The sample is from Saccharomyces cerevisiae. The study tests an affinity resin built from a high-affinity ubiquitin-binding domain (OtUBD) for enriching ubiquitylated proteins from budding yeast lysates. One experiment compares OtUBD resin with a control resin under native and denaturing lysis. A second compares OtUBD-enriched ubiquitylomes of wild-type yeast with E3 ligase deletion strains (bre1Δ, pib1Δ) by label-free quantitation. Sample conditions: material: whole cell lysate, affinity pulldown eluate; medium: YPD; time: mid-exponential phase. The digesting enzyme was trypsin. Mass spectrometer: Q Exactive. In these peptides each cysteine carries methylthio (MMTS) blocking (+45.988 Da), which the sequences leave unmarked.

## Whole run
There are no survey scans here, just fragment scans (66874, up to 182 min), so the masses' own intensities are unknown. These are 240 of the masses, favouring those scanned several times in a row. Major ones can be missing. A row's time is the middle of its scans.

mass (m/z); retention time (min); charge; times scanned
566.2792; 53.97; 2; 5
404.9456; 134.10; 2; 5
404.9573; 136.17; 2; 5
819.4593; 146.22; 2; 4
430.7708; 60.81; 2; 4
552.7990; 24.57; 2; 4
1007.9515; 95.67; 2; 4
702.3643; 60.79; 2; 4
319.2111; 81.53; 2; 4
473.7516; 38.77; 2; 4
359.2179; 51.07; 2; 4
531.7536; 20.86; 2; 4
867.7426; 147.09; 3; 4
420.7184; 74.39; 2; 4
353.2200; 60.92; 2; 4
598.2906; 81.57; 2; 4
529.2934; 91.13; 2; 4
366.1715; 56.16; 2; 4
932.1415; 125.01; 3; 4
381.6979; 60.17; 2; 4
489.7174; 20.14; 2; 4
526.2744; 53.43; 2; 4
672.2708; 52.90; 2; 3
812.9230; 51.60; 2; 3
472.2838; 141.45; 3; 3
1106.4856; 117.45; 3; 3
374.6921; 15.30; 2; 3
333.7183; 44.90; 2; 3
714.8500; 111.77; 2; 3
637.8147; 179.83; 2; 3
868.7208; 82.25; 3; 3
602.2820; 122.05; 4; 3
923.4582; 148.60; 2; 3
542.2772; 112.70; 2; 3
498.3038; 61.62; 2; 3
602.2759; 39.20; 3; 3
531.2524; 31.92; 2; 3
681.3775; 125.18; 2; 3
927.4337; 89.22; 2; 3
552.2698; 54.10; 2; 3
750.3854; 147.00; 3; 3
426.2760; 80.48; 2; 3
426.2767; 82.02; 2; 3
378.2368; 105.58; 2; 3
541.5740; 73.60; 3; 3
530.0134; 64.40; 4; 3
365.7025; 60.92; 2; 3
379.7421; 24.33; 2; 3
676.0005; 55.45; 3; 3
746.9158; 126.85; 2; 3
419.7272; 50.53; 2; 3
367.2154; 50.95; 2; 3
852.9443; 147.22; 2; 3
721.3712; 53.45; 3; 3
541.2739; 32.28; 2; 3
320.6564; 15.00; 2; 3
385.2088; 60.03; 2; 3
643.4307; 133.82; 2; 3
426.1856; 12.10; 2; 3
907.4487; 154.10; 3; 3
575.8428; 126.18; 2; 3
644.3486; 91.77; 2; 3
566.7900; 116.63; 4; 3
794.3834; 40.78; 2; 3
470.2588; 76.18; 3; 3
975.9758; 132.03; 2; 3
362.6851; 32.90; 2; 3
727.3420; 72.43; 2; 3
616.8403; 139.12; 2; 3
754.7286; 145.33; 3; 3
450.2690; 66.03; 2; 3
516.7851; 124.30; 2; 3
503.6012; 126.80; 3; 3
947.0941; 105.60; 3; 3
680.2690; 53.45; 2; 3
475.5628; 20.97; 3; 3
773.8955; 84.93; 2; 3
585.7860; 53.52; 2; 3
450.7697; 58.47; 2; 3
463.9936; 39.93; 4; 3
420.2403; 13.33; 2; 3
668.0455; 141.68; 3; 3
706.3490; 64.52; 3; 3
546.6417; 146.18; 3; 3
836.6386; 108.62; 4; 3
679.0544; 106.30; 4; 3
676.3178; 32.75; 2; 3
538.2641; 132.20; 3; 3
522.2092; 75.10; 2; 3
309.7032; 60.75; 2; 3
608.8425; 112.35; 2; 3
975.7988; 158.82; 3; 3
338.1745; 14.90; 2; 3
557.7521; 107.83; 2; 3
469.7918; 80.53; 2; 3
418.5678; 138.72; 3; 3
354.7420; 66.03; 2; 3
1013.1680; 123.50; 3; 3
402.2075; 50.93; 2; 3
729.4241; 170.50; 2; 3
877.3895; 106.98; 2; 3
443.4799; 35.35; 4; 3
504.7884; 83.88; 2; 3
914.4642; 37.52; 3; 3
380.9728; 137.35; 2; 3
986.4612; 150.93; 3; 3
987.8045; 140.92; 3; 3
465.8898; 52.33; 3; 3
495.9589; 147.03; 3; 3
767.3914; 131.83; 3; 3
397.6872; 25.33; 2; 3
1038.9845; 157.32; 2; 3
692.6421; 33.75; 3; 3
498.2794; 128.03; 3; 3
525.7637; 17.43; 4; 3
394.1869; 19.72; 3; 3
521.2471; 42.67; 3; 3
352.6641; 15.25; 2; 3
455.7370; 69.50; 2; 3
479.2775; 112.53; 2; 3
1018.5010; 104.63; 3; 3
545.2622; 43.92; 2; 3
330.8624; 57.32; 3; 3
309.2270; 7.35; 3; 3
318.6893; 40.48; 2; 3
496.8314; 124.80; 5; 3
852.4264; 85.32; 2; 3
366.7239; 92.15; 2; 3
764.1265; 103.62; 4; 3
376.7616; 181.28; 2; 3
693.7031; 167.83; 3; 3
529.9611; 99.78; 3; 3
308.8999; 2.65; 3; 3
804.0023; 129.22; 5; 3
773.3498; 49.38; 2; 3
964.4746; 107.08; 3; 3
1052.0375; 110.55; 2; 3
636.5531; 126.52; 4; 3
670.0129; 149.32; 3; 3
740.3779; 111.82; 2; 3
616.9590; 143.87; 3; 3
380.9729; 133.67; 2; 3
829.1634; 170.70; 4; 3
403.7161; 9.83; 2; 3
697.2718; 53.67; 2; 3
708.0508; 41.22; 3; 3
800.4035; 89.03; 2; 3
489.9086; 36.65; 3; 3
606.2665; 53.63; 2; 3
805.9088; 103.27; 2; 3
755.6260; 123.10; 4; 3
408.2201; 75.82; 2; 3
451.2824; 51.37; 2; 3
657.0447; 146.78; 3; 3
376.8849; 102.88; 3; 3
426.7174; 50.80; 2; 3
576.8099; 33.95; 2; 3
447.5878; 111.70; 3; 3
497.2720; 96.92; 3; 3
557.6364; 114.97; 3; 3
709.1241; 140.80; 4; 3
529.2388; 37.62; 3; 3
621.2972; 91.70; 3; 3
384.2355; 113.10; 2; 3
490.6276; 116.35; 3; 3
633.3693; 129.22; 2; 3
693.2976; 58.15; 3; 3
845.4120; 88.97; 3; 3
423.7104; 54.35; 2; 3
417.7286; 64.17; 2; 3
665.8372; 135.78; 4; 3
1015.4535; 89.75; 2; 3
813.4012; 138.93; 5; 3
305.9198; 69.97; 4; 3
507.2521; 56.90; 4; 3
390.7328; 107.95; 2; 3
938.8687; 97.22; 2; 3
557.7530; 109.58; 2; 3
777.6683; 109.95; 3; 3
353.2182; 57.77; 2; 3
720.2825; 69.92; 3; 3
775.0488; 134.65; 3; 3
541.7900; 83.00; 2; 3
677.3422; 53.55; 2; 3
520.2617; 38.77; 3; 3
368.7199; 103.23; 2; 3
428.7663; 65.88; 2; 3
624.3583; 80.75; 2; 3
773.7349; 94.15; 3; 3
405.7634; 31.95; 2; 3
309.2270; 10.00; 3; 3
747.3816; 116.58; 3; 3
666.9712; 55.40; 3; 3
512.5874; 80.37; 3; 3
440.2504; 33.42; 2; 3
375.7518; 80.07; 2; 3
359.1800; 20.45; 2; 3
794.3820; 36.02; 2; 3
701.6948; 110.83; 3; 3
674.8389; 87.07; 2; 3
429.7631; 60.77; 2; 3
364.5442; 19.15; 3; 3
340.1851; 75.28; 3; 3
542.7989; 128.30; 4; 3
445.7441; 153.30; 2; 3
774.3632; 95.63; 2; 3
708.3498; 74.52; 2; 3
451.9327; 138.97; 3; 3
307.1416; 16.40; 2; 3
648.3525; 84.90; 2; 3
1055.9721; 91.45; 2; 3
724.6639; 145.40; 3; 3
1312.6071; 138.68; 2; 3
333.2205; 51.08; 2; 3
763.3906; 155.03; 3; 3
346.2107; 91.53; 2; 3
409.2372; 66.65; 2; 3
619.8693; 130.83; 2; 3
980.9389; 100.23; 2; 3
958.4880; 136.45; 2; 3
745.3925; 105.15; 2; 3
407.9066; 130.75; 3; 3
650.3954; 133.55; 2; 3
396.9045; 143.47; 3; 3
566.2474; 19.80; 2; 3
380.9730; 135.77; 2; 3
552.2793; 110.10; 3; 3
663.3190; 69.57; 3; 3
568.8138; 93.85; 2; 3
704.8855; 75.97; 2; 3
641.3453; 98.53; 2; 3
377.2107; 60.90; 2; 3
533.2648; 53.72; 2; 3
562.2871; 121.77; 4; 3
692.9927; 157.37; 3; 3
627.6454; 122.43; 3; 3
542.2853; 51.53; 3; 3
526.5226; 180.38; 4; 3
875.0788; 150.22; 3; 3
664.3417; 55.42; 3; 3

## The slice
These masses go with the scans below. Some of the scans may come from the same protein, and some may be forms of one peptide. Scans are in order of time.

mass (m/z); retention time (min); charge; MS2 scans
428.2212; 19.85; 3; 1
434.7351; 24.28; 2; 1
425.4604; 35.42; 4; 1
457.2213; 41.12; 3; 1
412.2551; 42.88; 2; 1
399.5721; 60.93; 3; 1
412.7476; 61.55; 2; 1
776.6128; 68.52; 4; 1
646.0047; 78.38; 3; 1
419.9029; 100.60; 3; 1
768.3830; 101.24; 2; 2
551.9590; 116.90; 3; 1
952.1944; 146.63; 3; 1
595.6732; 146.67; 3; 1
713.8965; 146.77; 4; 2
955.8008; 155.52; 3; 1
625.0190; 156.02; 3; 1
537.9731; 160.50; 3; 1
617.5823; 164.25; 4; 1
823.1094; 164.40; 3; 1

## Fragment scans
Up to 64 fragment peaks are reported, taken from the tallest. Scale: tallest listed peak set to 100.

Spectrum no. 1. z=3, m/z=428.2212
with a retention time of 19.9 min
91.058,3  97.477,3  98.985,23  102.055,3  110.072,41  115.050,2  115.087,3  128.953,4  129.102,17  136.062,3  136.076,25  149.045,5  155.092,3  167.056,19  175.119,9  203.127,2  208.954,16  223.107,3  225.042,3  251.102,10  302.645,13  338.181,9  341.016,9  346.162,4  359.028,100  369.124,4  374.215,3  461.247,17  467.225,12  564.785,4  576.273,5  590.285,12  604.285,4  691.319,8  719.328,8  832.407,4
Fragment ions: 175.119: y1, 374.215: y3, 461.247: y4, 590.285: y5, 719.328: y6, 832.407: y7, 564.785: y10-NH3^2, 338.181: b6-H2O^2, 102.055: immonium E, 110.072: immonium H
Sequence: HQGKLEESAQR (near certain)

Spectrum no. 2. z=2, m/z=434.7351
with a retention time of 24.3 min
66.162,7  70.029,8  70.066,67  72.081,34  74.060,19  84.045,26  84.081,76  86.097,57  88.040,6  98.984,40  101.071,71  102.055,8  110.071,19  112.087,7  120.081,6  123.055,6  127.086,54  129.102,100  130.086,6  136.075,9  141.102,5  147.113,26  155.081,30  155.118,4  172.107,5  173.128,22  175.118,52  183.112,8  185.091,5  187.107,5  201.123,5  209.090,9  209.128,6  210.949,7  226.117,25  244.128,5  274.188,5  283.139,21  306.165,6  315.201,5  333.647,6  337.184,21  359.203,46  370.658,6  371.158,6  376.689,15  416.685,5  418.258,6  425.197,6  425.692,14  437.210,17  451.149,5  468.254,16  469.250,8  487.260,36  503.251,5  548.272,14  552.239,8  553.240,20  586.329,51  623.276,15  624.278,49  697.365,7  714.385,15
Fragment ions: 175.118: y1, 359.203: y3, 487.260: y4, 586.329: y5, 714.385: y6, 155.081: b2, 283.139: b3, 469.250: y4-H2O, 697.365: y6-NH3, 127.086: a2, 70.066: immonium P, 72.081: immonium V, 84.045: immonium Q-NH3, 101.071: immonium Q, 112.087: immonium R-NH3
Sequence: GPQVQPSR (near certain)

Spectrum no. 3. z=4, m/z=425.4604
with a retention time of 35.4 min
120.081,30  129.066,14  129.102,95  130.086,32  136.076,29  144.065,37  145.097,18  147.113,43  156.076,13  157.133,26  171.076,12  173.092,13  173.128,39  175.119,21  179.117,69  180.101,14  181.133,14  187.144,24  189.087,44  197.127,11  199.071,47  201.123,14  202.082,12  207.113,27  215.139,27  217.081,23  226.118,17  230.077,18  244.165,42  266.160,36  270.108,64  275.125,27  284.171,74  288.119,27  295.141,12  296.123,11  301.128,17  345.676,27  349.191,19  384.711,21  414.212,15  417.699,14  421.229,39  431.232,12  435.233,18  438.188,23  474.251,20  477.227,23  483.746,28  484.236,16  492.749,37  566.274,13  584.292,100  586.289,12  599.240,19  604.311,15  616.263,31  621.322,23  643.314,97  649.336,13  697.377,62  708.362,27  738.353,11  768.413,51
Fragment ions: 147.113: y1, 284.171: y2, 421.229: y3, 584.292: y4, 697.377: y5, 349.191: y5^2, 768.413: y6, 384.711: y6^2, 435.233: y7^2, 492.749: y8^2, 202.082: b2, 616.263: b6, 129.102: y1-H2O, 130.086: y1-NH3, 266.160: y2-H2O, 483.746: y8-H2O^2, 484.236: y8-NH3^2, 599.240: b6-NH3, 270.108: DTA-H2O internal, 288.119: DTA internal, 414.212: IYH internal, 438.188: YHH internal, 136.076: immonium Y
Sequence: NSKNDGVDTAIYHHK (near certain)

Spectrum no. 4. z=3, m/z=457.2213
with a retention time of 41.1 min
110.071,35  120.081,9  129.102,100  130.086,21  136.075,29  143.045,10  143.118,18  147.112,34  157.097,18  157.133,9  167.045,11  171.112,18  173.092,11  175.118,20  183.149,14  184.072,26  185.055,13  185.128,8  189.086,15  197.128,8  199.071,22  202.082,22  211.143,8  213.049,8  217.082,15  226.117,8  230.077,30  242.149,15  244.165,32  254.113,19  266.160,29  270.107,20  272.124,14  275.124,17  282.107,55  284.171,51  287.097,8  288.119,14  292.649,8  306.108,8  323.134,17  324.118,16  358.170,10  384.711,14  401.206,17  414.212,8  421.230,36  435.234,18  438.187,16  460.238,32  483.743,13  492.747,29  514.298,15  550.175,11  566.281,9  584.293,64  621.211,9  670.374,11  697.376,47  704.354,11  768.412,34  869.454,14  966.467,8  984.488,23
Relative to scan 3, the neutral mass is about 329.17 Da lighter. Shared peaks include that scan's y2, y3, y4, y5, y6, y6^2, y7^2 and y8^2. Shifted by that mass: that scan's b6 to 287.097 (b3 here).
Fragment ions: 147.112: y1, 284.171: y2, 421.230: y3, 584.293: y4, 292.649: y4^2, 697.376: y5, 768.412: y6, 384.711: y6^2, 869.454: y7, 435.234: y7^2, 984.488: y8, 492.747: y8^2, 230.077: b2, 287.097: b3, 129.102: y1-H2O, 130.086: y1-NH3, 266.160: y2-H2O, 566.281: y4-H2O, 483.743: y8-H2O^2, 213.049: b2-NH3, 202.082: a2, 157.097: GV internal, 157.133: AI-CO internal, 173.092: TA internal, 185.128: AI internal, 189.086: DT-CO internal, 199.071: DT-H2O internal, 217.082: DT internal, 270.107: DTA-H2O internal, 272.124: DGV internal, 275.124: HH internal, 288.119: DTA internal, 414.212: IYH internal, 438.187: YHH internal, 110.071: immonium H, 136.075: immonium Y
Sequence: NDGVDTAIYHHK (near certain)

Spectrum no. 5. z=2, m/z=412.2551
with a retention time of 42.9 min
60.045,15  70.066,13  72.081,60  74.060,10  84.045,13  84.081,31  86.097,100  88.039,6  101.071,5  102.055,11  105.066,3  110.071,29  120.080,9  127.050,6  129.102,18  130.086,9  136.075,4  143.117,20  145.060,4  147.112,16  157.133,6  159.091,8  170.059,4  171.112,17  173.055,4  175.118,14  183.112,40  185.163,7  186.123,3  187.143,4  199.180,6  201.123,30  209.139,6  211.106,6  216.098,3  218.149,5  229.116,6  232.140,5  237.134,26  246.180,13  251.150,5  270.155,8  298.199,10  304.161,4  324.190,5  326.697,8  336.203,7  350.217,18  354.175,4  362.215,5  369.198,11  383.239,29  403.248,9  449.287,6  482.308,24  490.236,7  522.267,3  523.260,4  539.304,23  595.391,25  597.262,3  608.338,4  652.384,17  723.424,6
Fragment ions: 147.112: y1, 246.180: y2, 383.239: y3, 482.308: y4, 595.391: y5, 298.199: y5^2, 229.116: b2, 129.102: y1-H2O, 130.086: y1-NH3, 211.106: b2-H2O, 324.190: b3-H2O, 102.055: a1, 201.123: a2, 403.248: parent-H2O^2, 209.139: VH-CO internal, 237.134: VH internal, 336.203: VHV internal, 350.217: LVH internal, 449.287: VLVH internal, 72.081: immonium V, 84.045: immonium E-H2O, 84.081: immonium K-NH3, 86.097: immonium L/I, 110.071: immonium H
Sequence: EVLVHVK (near certain)

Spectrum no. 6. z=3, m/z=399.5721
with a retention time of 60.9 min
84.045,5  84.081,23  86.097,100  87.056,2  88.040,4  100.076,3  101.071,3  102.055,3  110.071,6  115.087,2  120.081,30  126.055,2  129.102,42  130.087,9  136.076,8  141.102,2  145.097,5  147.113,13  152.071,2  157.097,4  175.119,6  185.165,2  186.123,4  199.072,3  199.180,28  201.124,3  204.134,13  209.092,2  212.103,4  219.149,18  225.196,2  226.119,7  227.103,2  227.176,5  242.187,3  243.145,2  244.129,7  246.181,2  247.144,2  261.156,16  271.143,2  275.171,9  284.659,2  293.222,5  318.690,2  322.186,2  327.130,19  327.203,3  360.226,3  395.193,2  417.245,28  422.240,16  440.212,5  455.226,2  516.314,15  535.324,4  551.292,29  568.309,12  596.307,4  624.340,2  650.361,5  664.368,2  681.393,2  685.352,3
Fragment ions: 147.113: y1, 261.156: y2, 360.226: y3, 417.245: y4, 516.314: y5, 242.187: b2, 568.309: b5, 284.659: b5^2, 681.393: b6, 129.102: y1-H2O, 130.087: y1-NH3, 243.145: y2-H2O, 244.129: y2-NH3, 664.368: b6-NH3, 157.097: VG internal, 212.103: PN internal, 327.130: PND internal, 440.212: PNDL internal, 455.226: KPND internal, 596.307: PNDLVG internal, 84.081: immonium K-NH3, 86.097: immonium L/I, 87.056: immonium N, 88.040: immonium D
Sequence: LKPNDLVGVNK (near certain)

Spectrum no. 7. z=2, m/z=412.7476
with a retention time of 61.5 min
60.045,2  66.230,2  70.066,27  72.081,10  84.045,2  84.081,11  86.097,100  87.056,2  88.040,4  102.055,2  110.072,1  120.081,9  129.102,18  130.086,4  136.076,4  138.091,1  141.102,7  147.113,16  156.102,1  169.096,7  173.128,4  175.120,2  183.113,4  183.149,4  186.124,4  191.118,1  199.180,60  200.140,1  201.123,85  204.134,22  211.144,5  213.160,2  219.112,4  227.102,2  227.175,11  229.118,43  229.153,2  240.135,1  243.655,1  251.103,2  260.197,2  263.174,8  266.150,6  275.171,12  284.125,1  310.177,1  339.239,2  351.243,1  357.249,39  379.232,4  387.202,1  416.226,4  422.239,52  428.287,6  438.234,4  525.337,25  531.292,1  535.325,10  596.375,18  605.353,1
Fragment ions: 147.113: y1, 260.197: y2, 357.249: y3, 428.287: y4, 525.337: y5, 263.174: y5^2, 596.375: y6, 229.118: b2, 129.102: y1-H2O, 130.086: y1-NH3, 339.239: y3-H2O, 88.040: a1, 201.123: a2, 141.102: AP-CO internal, 169.096: AP internal, 183.149: PL-CO internal, 211.144: PL internal, 240.135: APA internal, 266.150: PAP internal, 379.232: PAPL internal, 70.066: immonium P, 84.081: immonium K-NH3, 86.097: immonium L/I
Sequence: DLAPAPLK (near certain)

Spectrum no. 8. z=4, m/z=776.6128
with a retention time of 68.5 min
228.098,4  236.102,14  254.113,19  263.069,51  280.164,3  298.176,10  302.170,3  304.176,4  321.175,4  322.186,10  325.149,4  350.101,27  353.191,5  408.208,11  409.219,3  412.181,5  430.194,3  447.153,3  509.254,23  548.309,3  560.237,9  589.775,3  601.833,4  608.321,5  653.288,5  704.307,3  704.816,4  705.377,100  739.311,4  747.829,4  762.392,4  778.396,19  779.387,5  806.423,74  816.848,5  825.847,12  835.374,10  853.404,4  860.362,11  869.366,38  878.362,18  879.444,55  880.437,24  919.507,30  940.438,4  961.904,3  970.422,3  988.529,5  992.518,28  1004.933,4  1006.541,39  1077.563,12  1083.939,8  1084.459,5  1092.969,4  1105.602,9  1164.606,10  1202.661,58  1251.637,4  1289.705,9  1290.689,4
Fragment ions: 321.175: y3, 408.208: y4, 509.254: y5, 608.321: y6, 705.377: y7, 353.191: y7^2, 806.423: y8, 919.507: y9, 1006.541: y10, 1077.563: y11, 1164.606: y12, 1251.637: y13, 322.186: b3, 409.219: b4, 653.288: b6, 853.404: b8, 940.438: b9, 589.775: b11^2, 704.307: b14^2, 747.829: b15^2, 878.362: b18^2, 970.422: b20^2, 1092.969: b23^2, 988.529: y10-H2O, 304.176: b3-H2O, 739.311: b15-NH3^2, 825.847: b17-H2O^2, 869.366: b18-H2O^2, 961.904: b20-NH3^2, 1004.933: b21-H2O^2, 1084.459: b23-NH3^2, 280.164: TPV-H2O internal, 298.176: TPV internal, 302.170: SLT internal, 430.194: PSSAS internal
Sequence: HALSEDSISHTGN[Deamidated]GSSSSPSSASLTPVTSSSK (very likely)

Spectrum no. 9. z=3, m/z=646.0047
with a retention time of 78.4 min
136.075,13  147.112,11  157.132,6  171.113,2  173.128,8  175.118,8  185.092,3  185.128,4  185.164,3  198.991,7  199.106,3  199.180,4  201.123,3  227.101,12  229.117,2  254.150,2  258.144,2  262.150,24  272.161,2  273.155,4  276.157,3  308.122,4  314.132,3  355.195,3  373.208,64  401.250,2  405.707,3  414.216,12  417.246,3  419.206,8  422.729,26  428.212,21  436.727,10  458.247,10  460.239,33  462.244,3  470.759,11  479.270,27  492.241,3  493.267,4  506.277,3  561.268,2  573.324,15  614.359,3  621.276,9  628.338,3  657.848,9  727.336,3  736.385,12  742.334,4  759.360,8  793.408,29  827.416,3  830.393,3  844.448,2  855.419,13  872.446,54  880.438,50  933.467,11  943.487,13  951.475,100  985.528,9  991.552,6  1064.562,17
Fragment ions: 147.112: y1, 276.157: y2, 373.208: y3, 460.239: y4, 573.324: y5, 736.385: y6, 793.408: y7, 880.438: y8, 951.475: y9, 1064.562: y10, 273.155: b3, 401.250: b4, 759.360: b7, 872.446: b8, 436.727: b8^2, 985.528: b9, 493.267: b9^2, 258.144: y2-H2O, 355.195: y3-H2O, 933.467: y9-H2O, 742.334: b7-NH3, 855.419: b8-NH3, 428.212: b8-NH3^2, 844.448: a8, 157.132: IA-CO internal, 173.128: LS-CO internal, 185.092: SP internal, 185.128: IA internal, 199.106: PE-CO internal, 201.123: LS internal, 227.101: PE internal, 254.150: IAS-H2O internal, 272.161: IAS internal, 308.122: SGY internal, 314.132: SPE internal, 136.075: immonium Y
Sequence: KGSKEDNLIASGYLSPEK (near certain)

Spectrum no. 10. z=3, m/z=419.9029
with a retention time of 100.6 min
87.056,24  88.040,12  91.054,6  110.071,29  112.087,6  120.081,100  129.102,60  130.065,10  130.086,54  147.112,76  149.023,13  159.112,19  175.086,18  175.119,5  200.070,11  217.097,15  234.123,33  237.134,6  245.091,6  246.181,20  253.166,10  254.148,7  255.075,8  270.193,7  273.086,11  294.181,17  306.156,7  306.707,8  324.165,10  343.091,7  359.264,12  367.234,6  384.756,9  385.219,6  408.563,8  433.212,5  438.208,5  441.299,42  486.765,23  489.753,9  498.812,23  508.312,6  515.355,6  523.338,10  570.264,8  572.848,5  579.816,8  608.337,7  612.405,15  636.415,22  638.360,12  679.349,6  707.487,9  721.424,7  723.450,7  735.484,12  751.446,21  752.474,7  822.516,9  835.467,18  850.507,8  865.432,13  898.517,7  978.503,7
Fragment ions: 147.112: y1, 294.181: y2, 608.337: y5, 721.424: y6, 835.467: y7, 486.765: y8^2, 579.816: y10^2, 129.102: y1-H2O, 130.086: y1-NH3, 159.112: a2, 306.156: SVH-H2O internal, 324.165: SVH internal, 438.208: SVHN internal, 87.056: immonium N, 110.071: immonium H, 120.081: immonium F
Sequence: VSVHNLSNIFK (near certain)

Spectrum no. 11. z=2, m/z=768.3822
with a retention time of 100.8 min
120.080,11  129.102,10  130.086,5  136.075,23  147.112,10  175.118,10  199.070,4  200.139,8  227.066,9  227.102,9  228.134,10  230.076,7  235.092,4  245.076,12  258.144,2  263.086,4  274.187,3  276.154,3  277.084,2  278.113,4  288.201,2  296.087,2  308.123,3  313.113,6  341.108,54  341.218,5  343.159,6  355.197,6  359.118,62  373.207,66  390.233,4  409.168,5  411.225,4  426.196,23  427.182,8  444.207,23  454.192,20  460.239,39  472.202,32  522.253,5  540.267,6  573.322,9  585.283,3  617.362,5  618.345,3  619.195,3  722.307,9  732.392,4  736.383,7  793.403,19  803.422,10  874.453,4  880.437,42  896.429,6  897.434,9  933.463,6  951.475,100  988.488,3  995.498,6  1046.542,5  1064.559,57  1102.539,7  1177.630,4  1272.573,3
Compared with scan 9, this peptide measures about 400.24 Da lighter. The peaks in common include scan 9's y3, y4, y5, y6, y7, y8, y9 and y10. Moved by the same mass: that scan's b7 to 359.118 (b3 here), b8 to 472.202 (b4 here), b9 to 585.283 (b5 here).
Fragment ions: 147.112: y1, 276.154: y2, 373.207: y3, 460.239: y4, 573.322: y5, 736.383: y6, 793.403: y7, 880.437: y8, 951.475: y9, 1064.559: y10, 245.076: b2, 359.118: b3, 472.202: b4, 585.283: b5, 129.102: y1-H2O, 130.086: y1-NH3, 258.144: y2-H2O, 355.197: y3-H2O, 933.463: y9-H2O, 1046.542: y10-H2O, 227.066: b2-H2O, 341.108: b3-H2O, 454.192: b4-H2O, 444.207: a4, 200.139: NL-CO internal, 227.102: PE internal, 228.134: NL internal, 230.076: DN internal, 308.123: SGY internal, 341.218: NLI internal, 343.159: DNL internal, 136.075: immonium Y
Sequence: EDNLIASGYLSPEK (near certain)

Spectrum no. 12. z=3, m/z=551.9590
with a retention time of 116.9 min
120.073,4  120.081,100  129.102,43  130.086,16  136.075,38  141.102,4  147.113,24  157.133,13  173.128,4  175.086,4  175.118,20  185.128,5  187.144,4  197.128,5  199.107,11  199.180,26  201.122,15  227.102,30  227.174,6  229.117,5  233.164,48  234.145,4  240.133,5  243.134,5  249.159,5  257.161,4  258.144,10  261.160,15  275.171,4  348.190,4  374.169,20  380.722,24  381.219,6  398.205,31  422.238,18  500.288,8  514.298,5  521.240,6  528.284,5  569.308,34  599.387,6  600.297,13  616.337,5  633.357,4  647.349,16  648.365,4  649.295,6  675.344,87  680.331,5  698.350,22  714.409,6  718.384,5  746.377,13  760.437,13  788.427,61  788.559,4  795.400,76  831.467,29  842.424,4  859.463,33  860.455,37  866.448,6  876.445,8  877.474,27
Fragment ions: 147.113: y1, 275.171: y2, 422.238: y3, 569.308: y4, 698.350: y5, 795.400: y6, 398.205: y6^2, 866.448: y7, 261.160: b2, 675.344: b5, 788.427: b6, 859.463: b7, 129.102: y1-H2O, 130.086: y1-NH3, 257.161: y2-H2O, 258.144: y2-NH3, 233.164: a2, 647.349: a5, 760.437: a6, 831.467: a7, 157.133: IA-CO internal, 185.128: IA internal, 199.107: PE-CO internal, 227.102: PE internal, 243.134: EI internal, 374.169: PEF internal, 521.240: PEFF internal, 649.295: PEFFQ internal, 120.081: immonium F
Sequence: FLREEIAPEFFQK (near certain)

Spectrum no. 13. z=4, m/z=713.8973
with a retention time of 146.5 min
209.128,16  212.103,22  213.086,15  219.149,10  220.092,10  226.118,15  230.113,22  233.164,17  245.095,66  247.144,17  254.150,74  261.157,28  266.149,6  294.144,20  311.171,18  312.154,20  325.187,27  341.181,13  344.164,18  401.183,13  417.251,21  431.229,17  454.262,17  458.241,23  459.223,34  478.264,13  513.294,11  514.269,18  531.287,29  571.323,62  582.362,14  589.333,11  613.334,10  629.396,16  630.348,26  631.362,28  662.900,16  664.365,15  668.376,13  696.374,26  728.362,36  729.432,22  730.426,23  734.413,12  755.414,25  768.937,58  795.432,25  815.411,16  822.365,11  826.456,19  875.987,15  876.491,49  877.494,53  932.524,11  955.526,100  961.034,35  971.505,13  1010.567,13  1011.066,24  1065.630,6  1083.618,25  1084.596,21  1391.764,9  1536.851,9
Fragment ions: 261.157: y2, 417.251: y4, 209.128: y4^2, 629.396: y6, 955.526: y9, 478.264: y9^2, 1083.618: y10, 662.900: y12^2, 1536.851: y14, 768.937: y14^2, 826.456: y15^2, 875.987: y16^2, 932.524: y17^2, 961.034: y18^2, 1010.567: y19^2, 755.414: y21^3, 230.113: b2, 589.333: b5, 212.103: b2-H2O, 213.086: b2-NH3, 311.171: b3-H2O, 312.154: b3-NH3, 458.241: b4-H2O, 459.223: b4-NH3, 571.323: b5-H2O, 668.376: b6-H2O, 815.411: b7-H2O, 971.505: b9-H2O, 1084.596: b10-H2O, 876.491: b16-H2O^2, 219.149: VF-CO internal, 245.095: PM[Oxidation] internal, 247.144: VF internal, 341.181: PDK internal, 344.164: PM[Oxidation]V internal, 401.183: PM[Oxidation]VG internal, 454.262: PDKL internal, 514.269: PM[Oxidation]VGL internal, 582.362: PDKLK internal, 613.334: PM[Oxidation]VGLV internal, 1011.066: y19^2+i
Sequence: QTVFLPM[Oxidation]VGLVDPDKLKPNDLVGVNK (near certain)

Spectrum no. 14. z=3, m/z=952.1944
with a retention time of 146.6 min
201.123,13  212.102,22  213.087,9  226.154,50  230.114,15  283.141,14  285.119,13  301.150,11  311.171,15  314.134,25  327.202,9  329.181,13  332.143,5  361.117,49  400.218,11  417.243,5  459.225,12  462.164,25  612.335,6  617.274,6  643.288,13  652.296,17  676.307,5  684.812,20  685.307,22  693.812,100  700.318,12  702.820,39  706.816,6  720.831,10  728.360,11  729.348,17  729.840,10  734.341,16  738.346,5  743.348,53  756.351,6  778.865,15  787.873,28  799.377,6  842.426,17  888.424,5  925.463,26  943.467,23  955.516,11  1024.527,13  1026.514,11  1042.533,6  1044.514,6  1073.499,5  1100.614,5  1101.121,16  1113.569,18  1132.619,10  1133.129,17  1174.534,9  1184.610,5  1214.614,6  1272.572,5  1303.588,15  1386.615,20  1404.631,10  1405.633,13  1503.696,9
Fragment ions: 417.243: y4, 955.516: y9, 1132.619: y21^2, 230.114: b2, 329.181: b3, 400.218: y4-NH3, 1100.614: y21-CH4SO^2, 212.102: b2-H2O, 213.087: b2-NH3, 311.171: b3-H2O, 459.225: b4-NH3, 1101.121: y21-CH4SO^2+i, 1133.129: y21^2+i
Sequence: QTVFLPM[Oxidation]VGLVDPDKLKPNDLVGVNK as its M+2 isotope (toss-up)

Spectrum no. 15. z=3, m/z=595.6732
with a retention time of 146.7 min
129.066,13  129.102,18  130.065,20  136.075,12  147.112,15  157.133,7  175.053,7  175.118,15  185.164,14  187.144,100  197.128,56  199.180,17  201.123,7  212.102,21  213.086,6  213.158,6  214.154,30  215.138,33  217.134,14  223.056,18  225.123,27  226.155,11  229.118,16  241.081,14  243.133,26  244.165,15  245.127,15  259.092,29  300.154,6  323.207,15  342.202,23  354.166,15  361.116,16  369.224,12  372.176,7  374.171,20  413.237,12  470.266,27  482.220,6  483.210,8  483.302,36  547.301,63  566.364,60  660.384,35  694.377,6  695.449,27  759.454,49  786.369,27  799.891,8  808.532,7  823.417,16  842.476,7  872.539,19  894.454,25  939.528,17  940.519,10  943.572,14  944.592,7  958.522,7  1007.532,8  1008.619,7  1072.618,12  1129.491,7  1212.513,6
Fragment ions: 175.118: y1, 547.301: y4, 660.384: y5, 759.454: y6, 872.539: y7, 943.572: y8, 1072.618: y9, 483.302: y4-CH4SO, 1008.619: y9-CH4SO, 225.123: b2-NH3, 354.166: b3-NH3, 482.220: b4-H2O, 483.210: b4-NH3, 694.377: b6-H2O, 823.417: b7-H2O, 894.454: b8-H2O, 1007.532: b9-H2O, 214.154: a2, 300.154: VEA internal, 342.202: ELV internal, 372.176: IEE internal, 413.237: LVEA internal
Sequence: QIEELVEAIVLPM[Oxidation]KR as its M+1 isotope (near certain)

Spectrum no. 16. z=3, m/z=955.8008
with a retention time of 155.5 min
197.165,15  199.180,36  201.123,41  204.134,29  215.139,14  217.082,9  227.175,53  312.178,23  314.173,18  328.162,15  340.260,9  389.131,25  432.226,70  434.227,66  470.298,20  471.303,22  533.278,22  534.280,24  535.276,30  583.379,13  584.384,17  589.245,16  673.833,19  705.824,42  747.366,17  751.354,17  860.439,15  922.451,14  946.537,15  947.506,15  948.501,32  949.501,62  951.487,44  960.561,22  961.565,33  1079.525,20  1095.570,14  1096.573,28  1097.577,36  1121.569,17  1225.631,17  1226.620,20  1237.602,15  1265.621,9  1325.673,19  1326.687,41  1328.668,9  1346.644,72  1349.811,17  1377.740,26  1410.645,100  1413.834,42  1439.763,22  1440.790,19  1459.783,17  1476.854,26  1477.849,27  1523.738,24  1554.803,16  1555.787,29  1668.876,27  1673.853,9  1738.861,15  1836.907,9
Fragment ions: 312.178: y2, 1410.645: y11, 705.824: y11^2, 1523.738: y12, 1836.907: y15, 201.123: b2, 589.245: b6, 1346.644: y11-CH4SO
Sequence: SLTDGDINNVVDVLPSFEM[Oxidation]YNTLHR (very likely)

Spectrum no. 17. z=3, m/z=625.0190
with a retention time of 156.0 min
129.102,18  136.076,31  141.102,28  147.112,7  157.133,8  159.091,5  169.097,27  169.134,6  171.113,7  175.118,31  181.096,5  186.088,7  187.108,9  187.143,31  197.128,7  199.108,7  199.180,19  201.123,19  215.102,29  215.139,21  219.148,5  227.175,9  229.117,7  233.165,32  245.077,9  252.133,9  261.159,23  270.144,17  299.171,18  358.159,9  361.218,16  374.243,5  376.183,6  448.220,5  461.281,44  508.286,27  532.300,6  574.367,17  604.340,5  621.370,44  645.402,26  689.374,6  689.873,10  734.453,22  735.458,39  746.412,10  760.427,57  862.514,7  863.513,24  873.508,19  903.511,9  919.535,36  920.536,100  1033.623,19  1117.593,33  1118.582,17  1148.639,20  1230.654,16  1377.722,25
Fragment ions: 175.118: y1, 461.281: y4, 574.367: y5, 645.402: y6, 760.427: y7, 873.508: y8, 1117.593: y10, 1230.654: y11, 1377.722: y12, 689.374: y12^2, 169.097: b2, 270.144: b3, 252.133: b3-H2O, 141.102: a2, 358.159: IDE internal, 374.243: IIF internal, 376.183: FID internal, 689.873: y12^2+i
Sequence: APTIIFIDELDAIGTKR (near certain)

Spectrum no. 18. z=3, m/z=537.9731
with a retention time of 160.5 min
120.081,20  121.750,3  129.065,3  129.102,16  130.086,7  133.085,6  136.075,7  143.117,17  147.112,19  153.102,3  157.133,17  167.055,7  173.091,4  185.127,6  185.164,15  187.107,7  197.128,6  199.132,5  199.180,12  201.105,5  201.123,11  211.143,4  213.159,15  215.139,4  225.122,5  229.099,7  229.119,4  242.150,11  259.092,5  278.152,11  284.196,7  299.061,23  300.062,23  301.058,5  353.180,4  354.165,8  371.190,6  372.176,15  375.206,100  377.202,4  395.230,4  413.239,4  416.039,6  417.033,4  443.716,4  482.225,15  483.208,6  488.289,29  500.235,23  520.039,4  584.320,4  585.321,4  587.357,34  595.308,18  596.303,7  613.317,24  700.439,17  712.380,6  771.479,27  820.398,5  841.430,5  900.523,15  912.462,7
Fragment ions: 147.112: y1, 278.152: y2, 375.206: y3, 488.289: y4, 587.357: y5, 700.439: y6, 771.479: y7, 900.523: y8, 242.150: b2, 371.190: b3, 500.235: b4, 613.317: b5, 712.380: b6, 841.430: b7, 912.462: b8, 129.102: y1-H2O, 130.086: y1-NH3, 225.122: b2-NH3, 353.180: b3-H2O, 354.165: b3-NH3, 482.225: b4-H2O, 483.208: b4-NH3, 595.308: b5-H2O, 585.321: a5, 157.133: AI-CO internal, 185.127: AI internal, 185.164: LV-CO internal, 201.105: PM-CO internal, 201.123: VE-CO internal, 211.143: LP internal, 213.159: LV internal, 229.099: PM internal, 229.119: VE internal, 259.092: EE internal, 284.196: AIV internal, 372.176: IEE internal, 413.239: LVEA internal
Sequence: QIEELVEAIVLPMK (near certain)

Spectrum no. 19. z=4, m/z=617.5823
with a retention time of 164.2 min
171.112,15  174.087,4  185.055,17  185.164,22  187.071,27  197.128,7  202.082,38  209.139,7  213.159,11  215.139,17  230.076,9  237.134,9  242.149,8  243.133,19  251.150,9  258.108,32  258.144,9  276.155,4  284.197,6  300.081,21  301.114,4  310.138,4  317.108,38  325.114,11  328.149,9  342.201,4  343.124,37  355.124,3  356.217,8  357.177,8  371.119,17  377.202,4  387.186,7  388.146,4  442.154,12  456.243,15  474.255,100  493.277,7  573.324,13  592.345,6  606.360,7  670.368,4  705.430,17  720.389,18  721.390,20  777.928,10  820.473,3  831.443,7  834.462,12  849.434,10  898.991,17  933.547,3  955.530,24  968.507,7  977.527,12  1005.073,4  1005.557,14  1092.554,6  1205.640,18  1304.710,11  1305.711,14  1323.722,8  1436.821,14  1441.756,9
Fragment ions: 276.155: y2, 377.202: y3, 474.255: y4, 573.324: y5, 720.389: y6, 849.434: y7, 977.527: y8, 1092.554: y9, 1205.640: y10, 1304.710: y11, 1441.756: y12, 721.390: y12^2, 777.928: y13^2, 834.462: y14^2, 898.991: y15^2, 955.530: y16^2, 1005.073: y17^2, 202.082: b2, 317.108: b3, 388.146: b4, 258.144: y2-H2O, 456.243: y4-H2O, 185.055: b2-NH3, 300.081: b3-NH3, 371.119: b4-NH3, 442.154: b5-NH3, 174.087: a2, 171.112: AV internal, 185.164: VL-CO internal, 187.071: DA internal, 197.128: VP internal, 209.139: HV-CO internal, 213.159: VL internal, 215.139: LE-CO internal, 230.076: ND internal, 237.134: HV internal, 242.149: AAV internal, 243.133: LE internal, 251.150: LH internal, 258.108: DAA internal, 284.197: AVL internal, 301.114: NDA internal, 310.138: PTE-H2O internal, 328.149: PTE internal, 342.201: VLE internal, 356.217: LEI internal, 357.177: DAAV internal, 493.277: EILH internal, 1305.711: y11+i
Sequence: SNDAAVLEILHVLDKEFVPTEK (near certain)

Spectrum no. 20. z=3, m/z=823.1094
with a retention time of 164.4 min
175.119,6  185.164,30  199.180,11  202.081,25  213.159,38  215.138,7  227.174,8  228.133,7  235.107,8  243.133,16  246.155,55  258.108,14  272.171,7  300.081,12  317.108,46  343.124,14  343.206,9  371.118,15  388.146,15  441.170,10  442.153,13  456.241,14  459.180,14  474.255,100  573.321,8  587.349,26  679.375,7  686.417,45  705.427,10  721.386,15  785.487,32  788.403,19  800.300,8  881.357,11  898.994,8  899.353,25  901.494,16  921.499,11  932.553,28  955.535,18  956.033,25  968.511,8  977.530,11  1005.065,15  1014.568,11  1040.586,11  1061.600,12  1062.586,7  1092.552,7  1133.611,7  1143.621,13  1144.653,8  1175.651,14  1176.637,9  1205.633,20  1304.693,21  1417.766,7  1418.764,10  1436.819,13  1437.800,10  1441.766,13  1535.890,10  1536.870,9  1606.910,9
The same neutral mass as scan 19, at another charge and at about the same time. Recurring here: that scan's y9, y10, y11, y12, y12^2, y15^2, y16^2 and y17^2.
Fragment ions: 474.255: y4, 573.321: y5, 977.530: y8, 1092.552: y9, 1205.633: y10, 1304.693: y11, 1441.766: y12, 721.386: y12^2, 898.994: y15^2, 955.535: y16^2, 1005.065: y17^2, 1040.586: y18^2, 1133.611: y20^2, 202.081: b2, 317.108: b3, 388.146: b4, 459.180: b5, 456.241: y4-H2O, 300.081: b3-NH3, 371.118: b4-NH3, 441.170: b5-H2O, 442.153: b5-NH3, 679.375: b13-H2O^2, 185.164: VL-CO internal, 199.180: IL-CO internal, 213.159: VL internal, 215.138: LE-CO internal, 227.174: IL internal, 243.133: LE internal, 258.108: DAA internal, 956.033: y16^2+i
Sequence: SNDAAVLEILHVLDKEFVPTEK (near certain)

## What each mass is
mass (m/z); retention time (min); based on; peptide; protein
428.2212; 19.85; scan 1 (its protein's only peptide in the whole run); HQGKLEESAQR; DSF2 (rests on one peptide)
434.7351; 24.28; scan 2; GPQVQPSR; PMT7
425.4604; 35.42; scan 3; NSKNDGVDTAIYHHK; DST1
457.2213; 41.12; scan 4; NDGVDTAIYHHK; DST1
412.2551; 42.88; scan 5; EVLVHVK; DST1
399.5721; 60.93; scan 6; LKPNDLVGVNK; RPT5
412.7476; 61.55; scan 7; DLAPAPLK; DST1
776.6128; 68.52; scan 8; HALSEDSISHTGN[Deamidated]GSSSSPSSASLTPVTSSSK; BUL1
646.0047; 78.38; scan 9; KGSKEDNLIASGYLSPEK; ASP1
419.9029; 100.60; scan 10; VSVHNLSNIFK; BUL1
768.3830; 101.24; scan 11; EDNLIASGYLSPEK; ASP1
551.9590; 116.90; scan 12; FLREEIAPEFFQK; HSH155
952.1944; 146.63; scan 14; QTVFLPM[Oxidation]VGLVDPDKLKPNDLVGVNK as its M+2 isotope (uncertain); RPT5, if the peptide is right
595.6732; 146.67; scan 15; QIEELVEAIVLPM[Oxidation]KR as its M+1 isotope; RPT5
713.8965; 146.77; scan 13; QTVFLPM[Oxidation]VGLVDPDKLKPNDLVGVNK; RPT5
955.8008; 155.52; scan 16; SLTDGDINNVVDVLPSFEM[Oxidation]YNTLHR; BUL1
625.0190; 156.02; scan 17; APTIIFIDELDAIGTKR; RPT5
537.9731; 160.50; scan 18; QIEELVEAIVLPMK; RPT5
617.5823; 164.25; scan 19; SNDAAVLEILHVLDKEFVPTEK; DST1
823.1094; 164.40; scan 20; SNDAAVLEILHVLDKEFVPTEK; DST1

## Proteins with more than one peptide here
- Scans 3, 4, 5, 7, 19 and 20: 5 peptides of Transcription elongation factor S-II (DST1, P07273). These scans cover residues 5-11, 18-39, 133-147 and 235-242 of its 309 residues.
- Scans 6, 13, 15, 17 and 18: 5 peptides of 26S proteasome regulatory subunit 6A (RPT5, P33297). These scans cover residues 125-150, 189-203 and 274-290 of its 434 residues. Scan 14 may belong here too.
- Scans 8, 10 and 16: 3 peptides of Ubiquitin ligase-binding protein BUL1 (BUL1, P48524). These scans cover residues 118-142, 832-842 and 854-885 of its 976 residues.
- Scans 9 and 11: 2 peptides of L-asparaginase 1 (ASP1, P38986). These scans cover residues 336-353 of its 381 residues.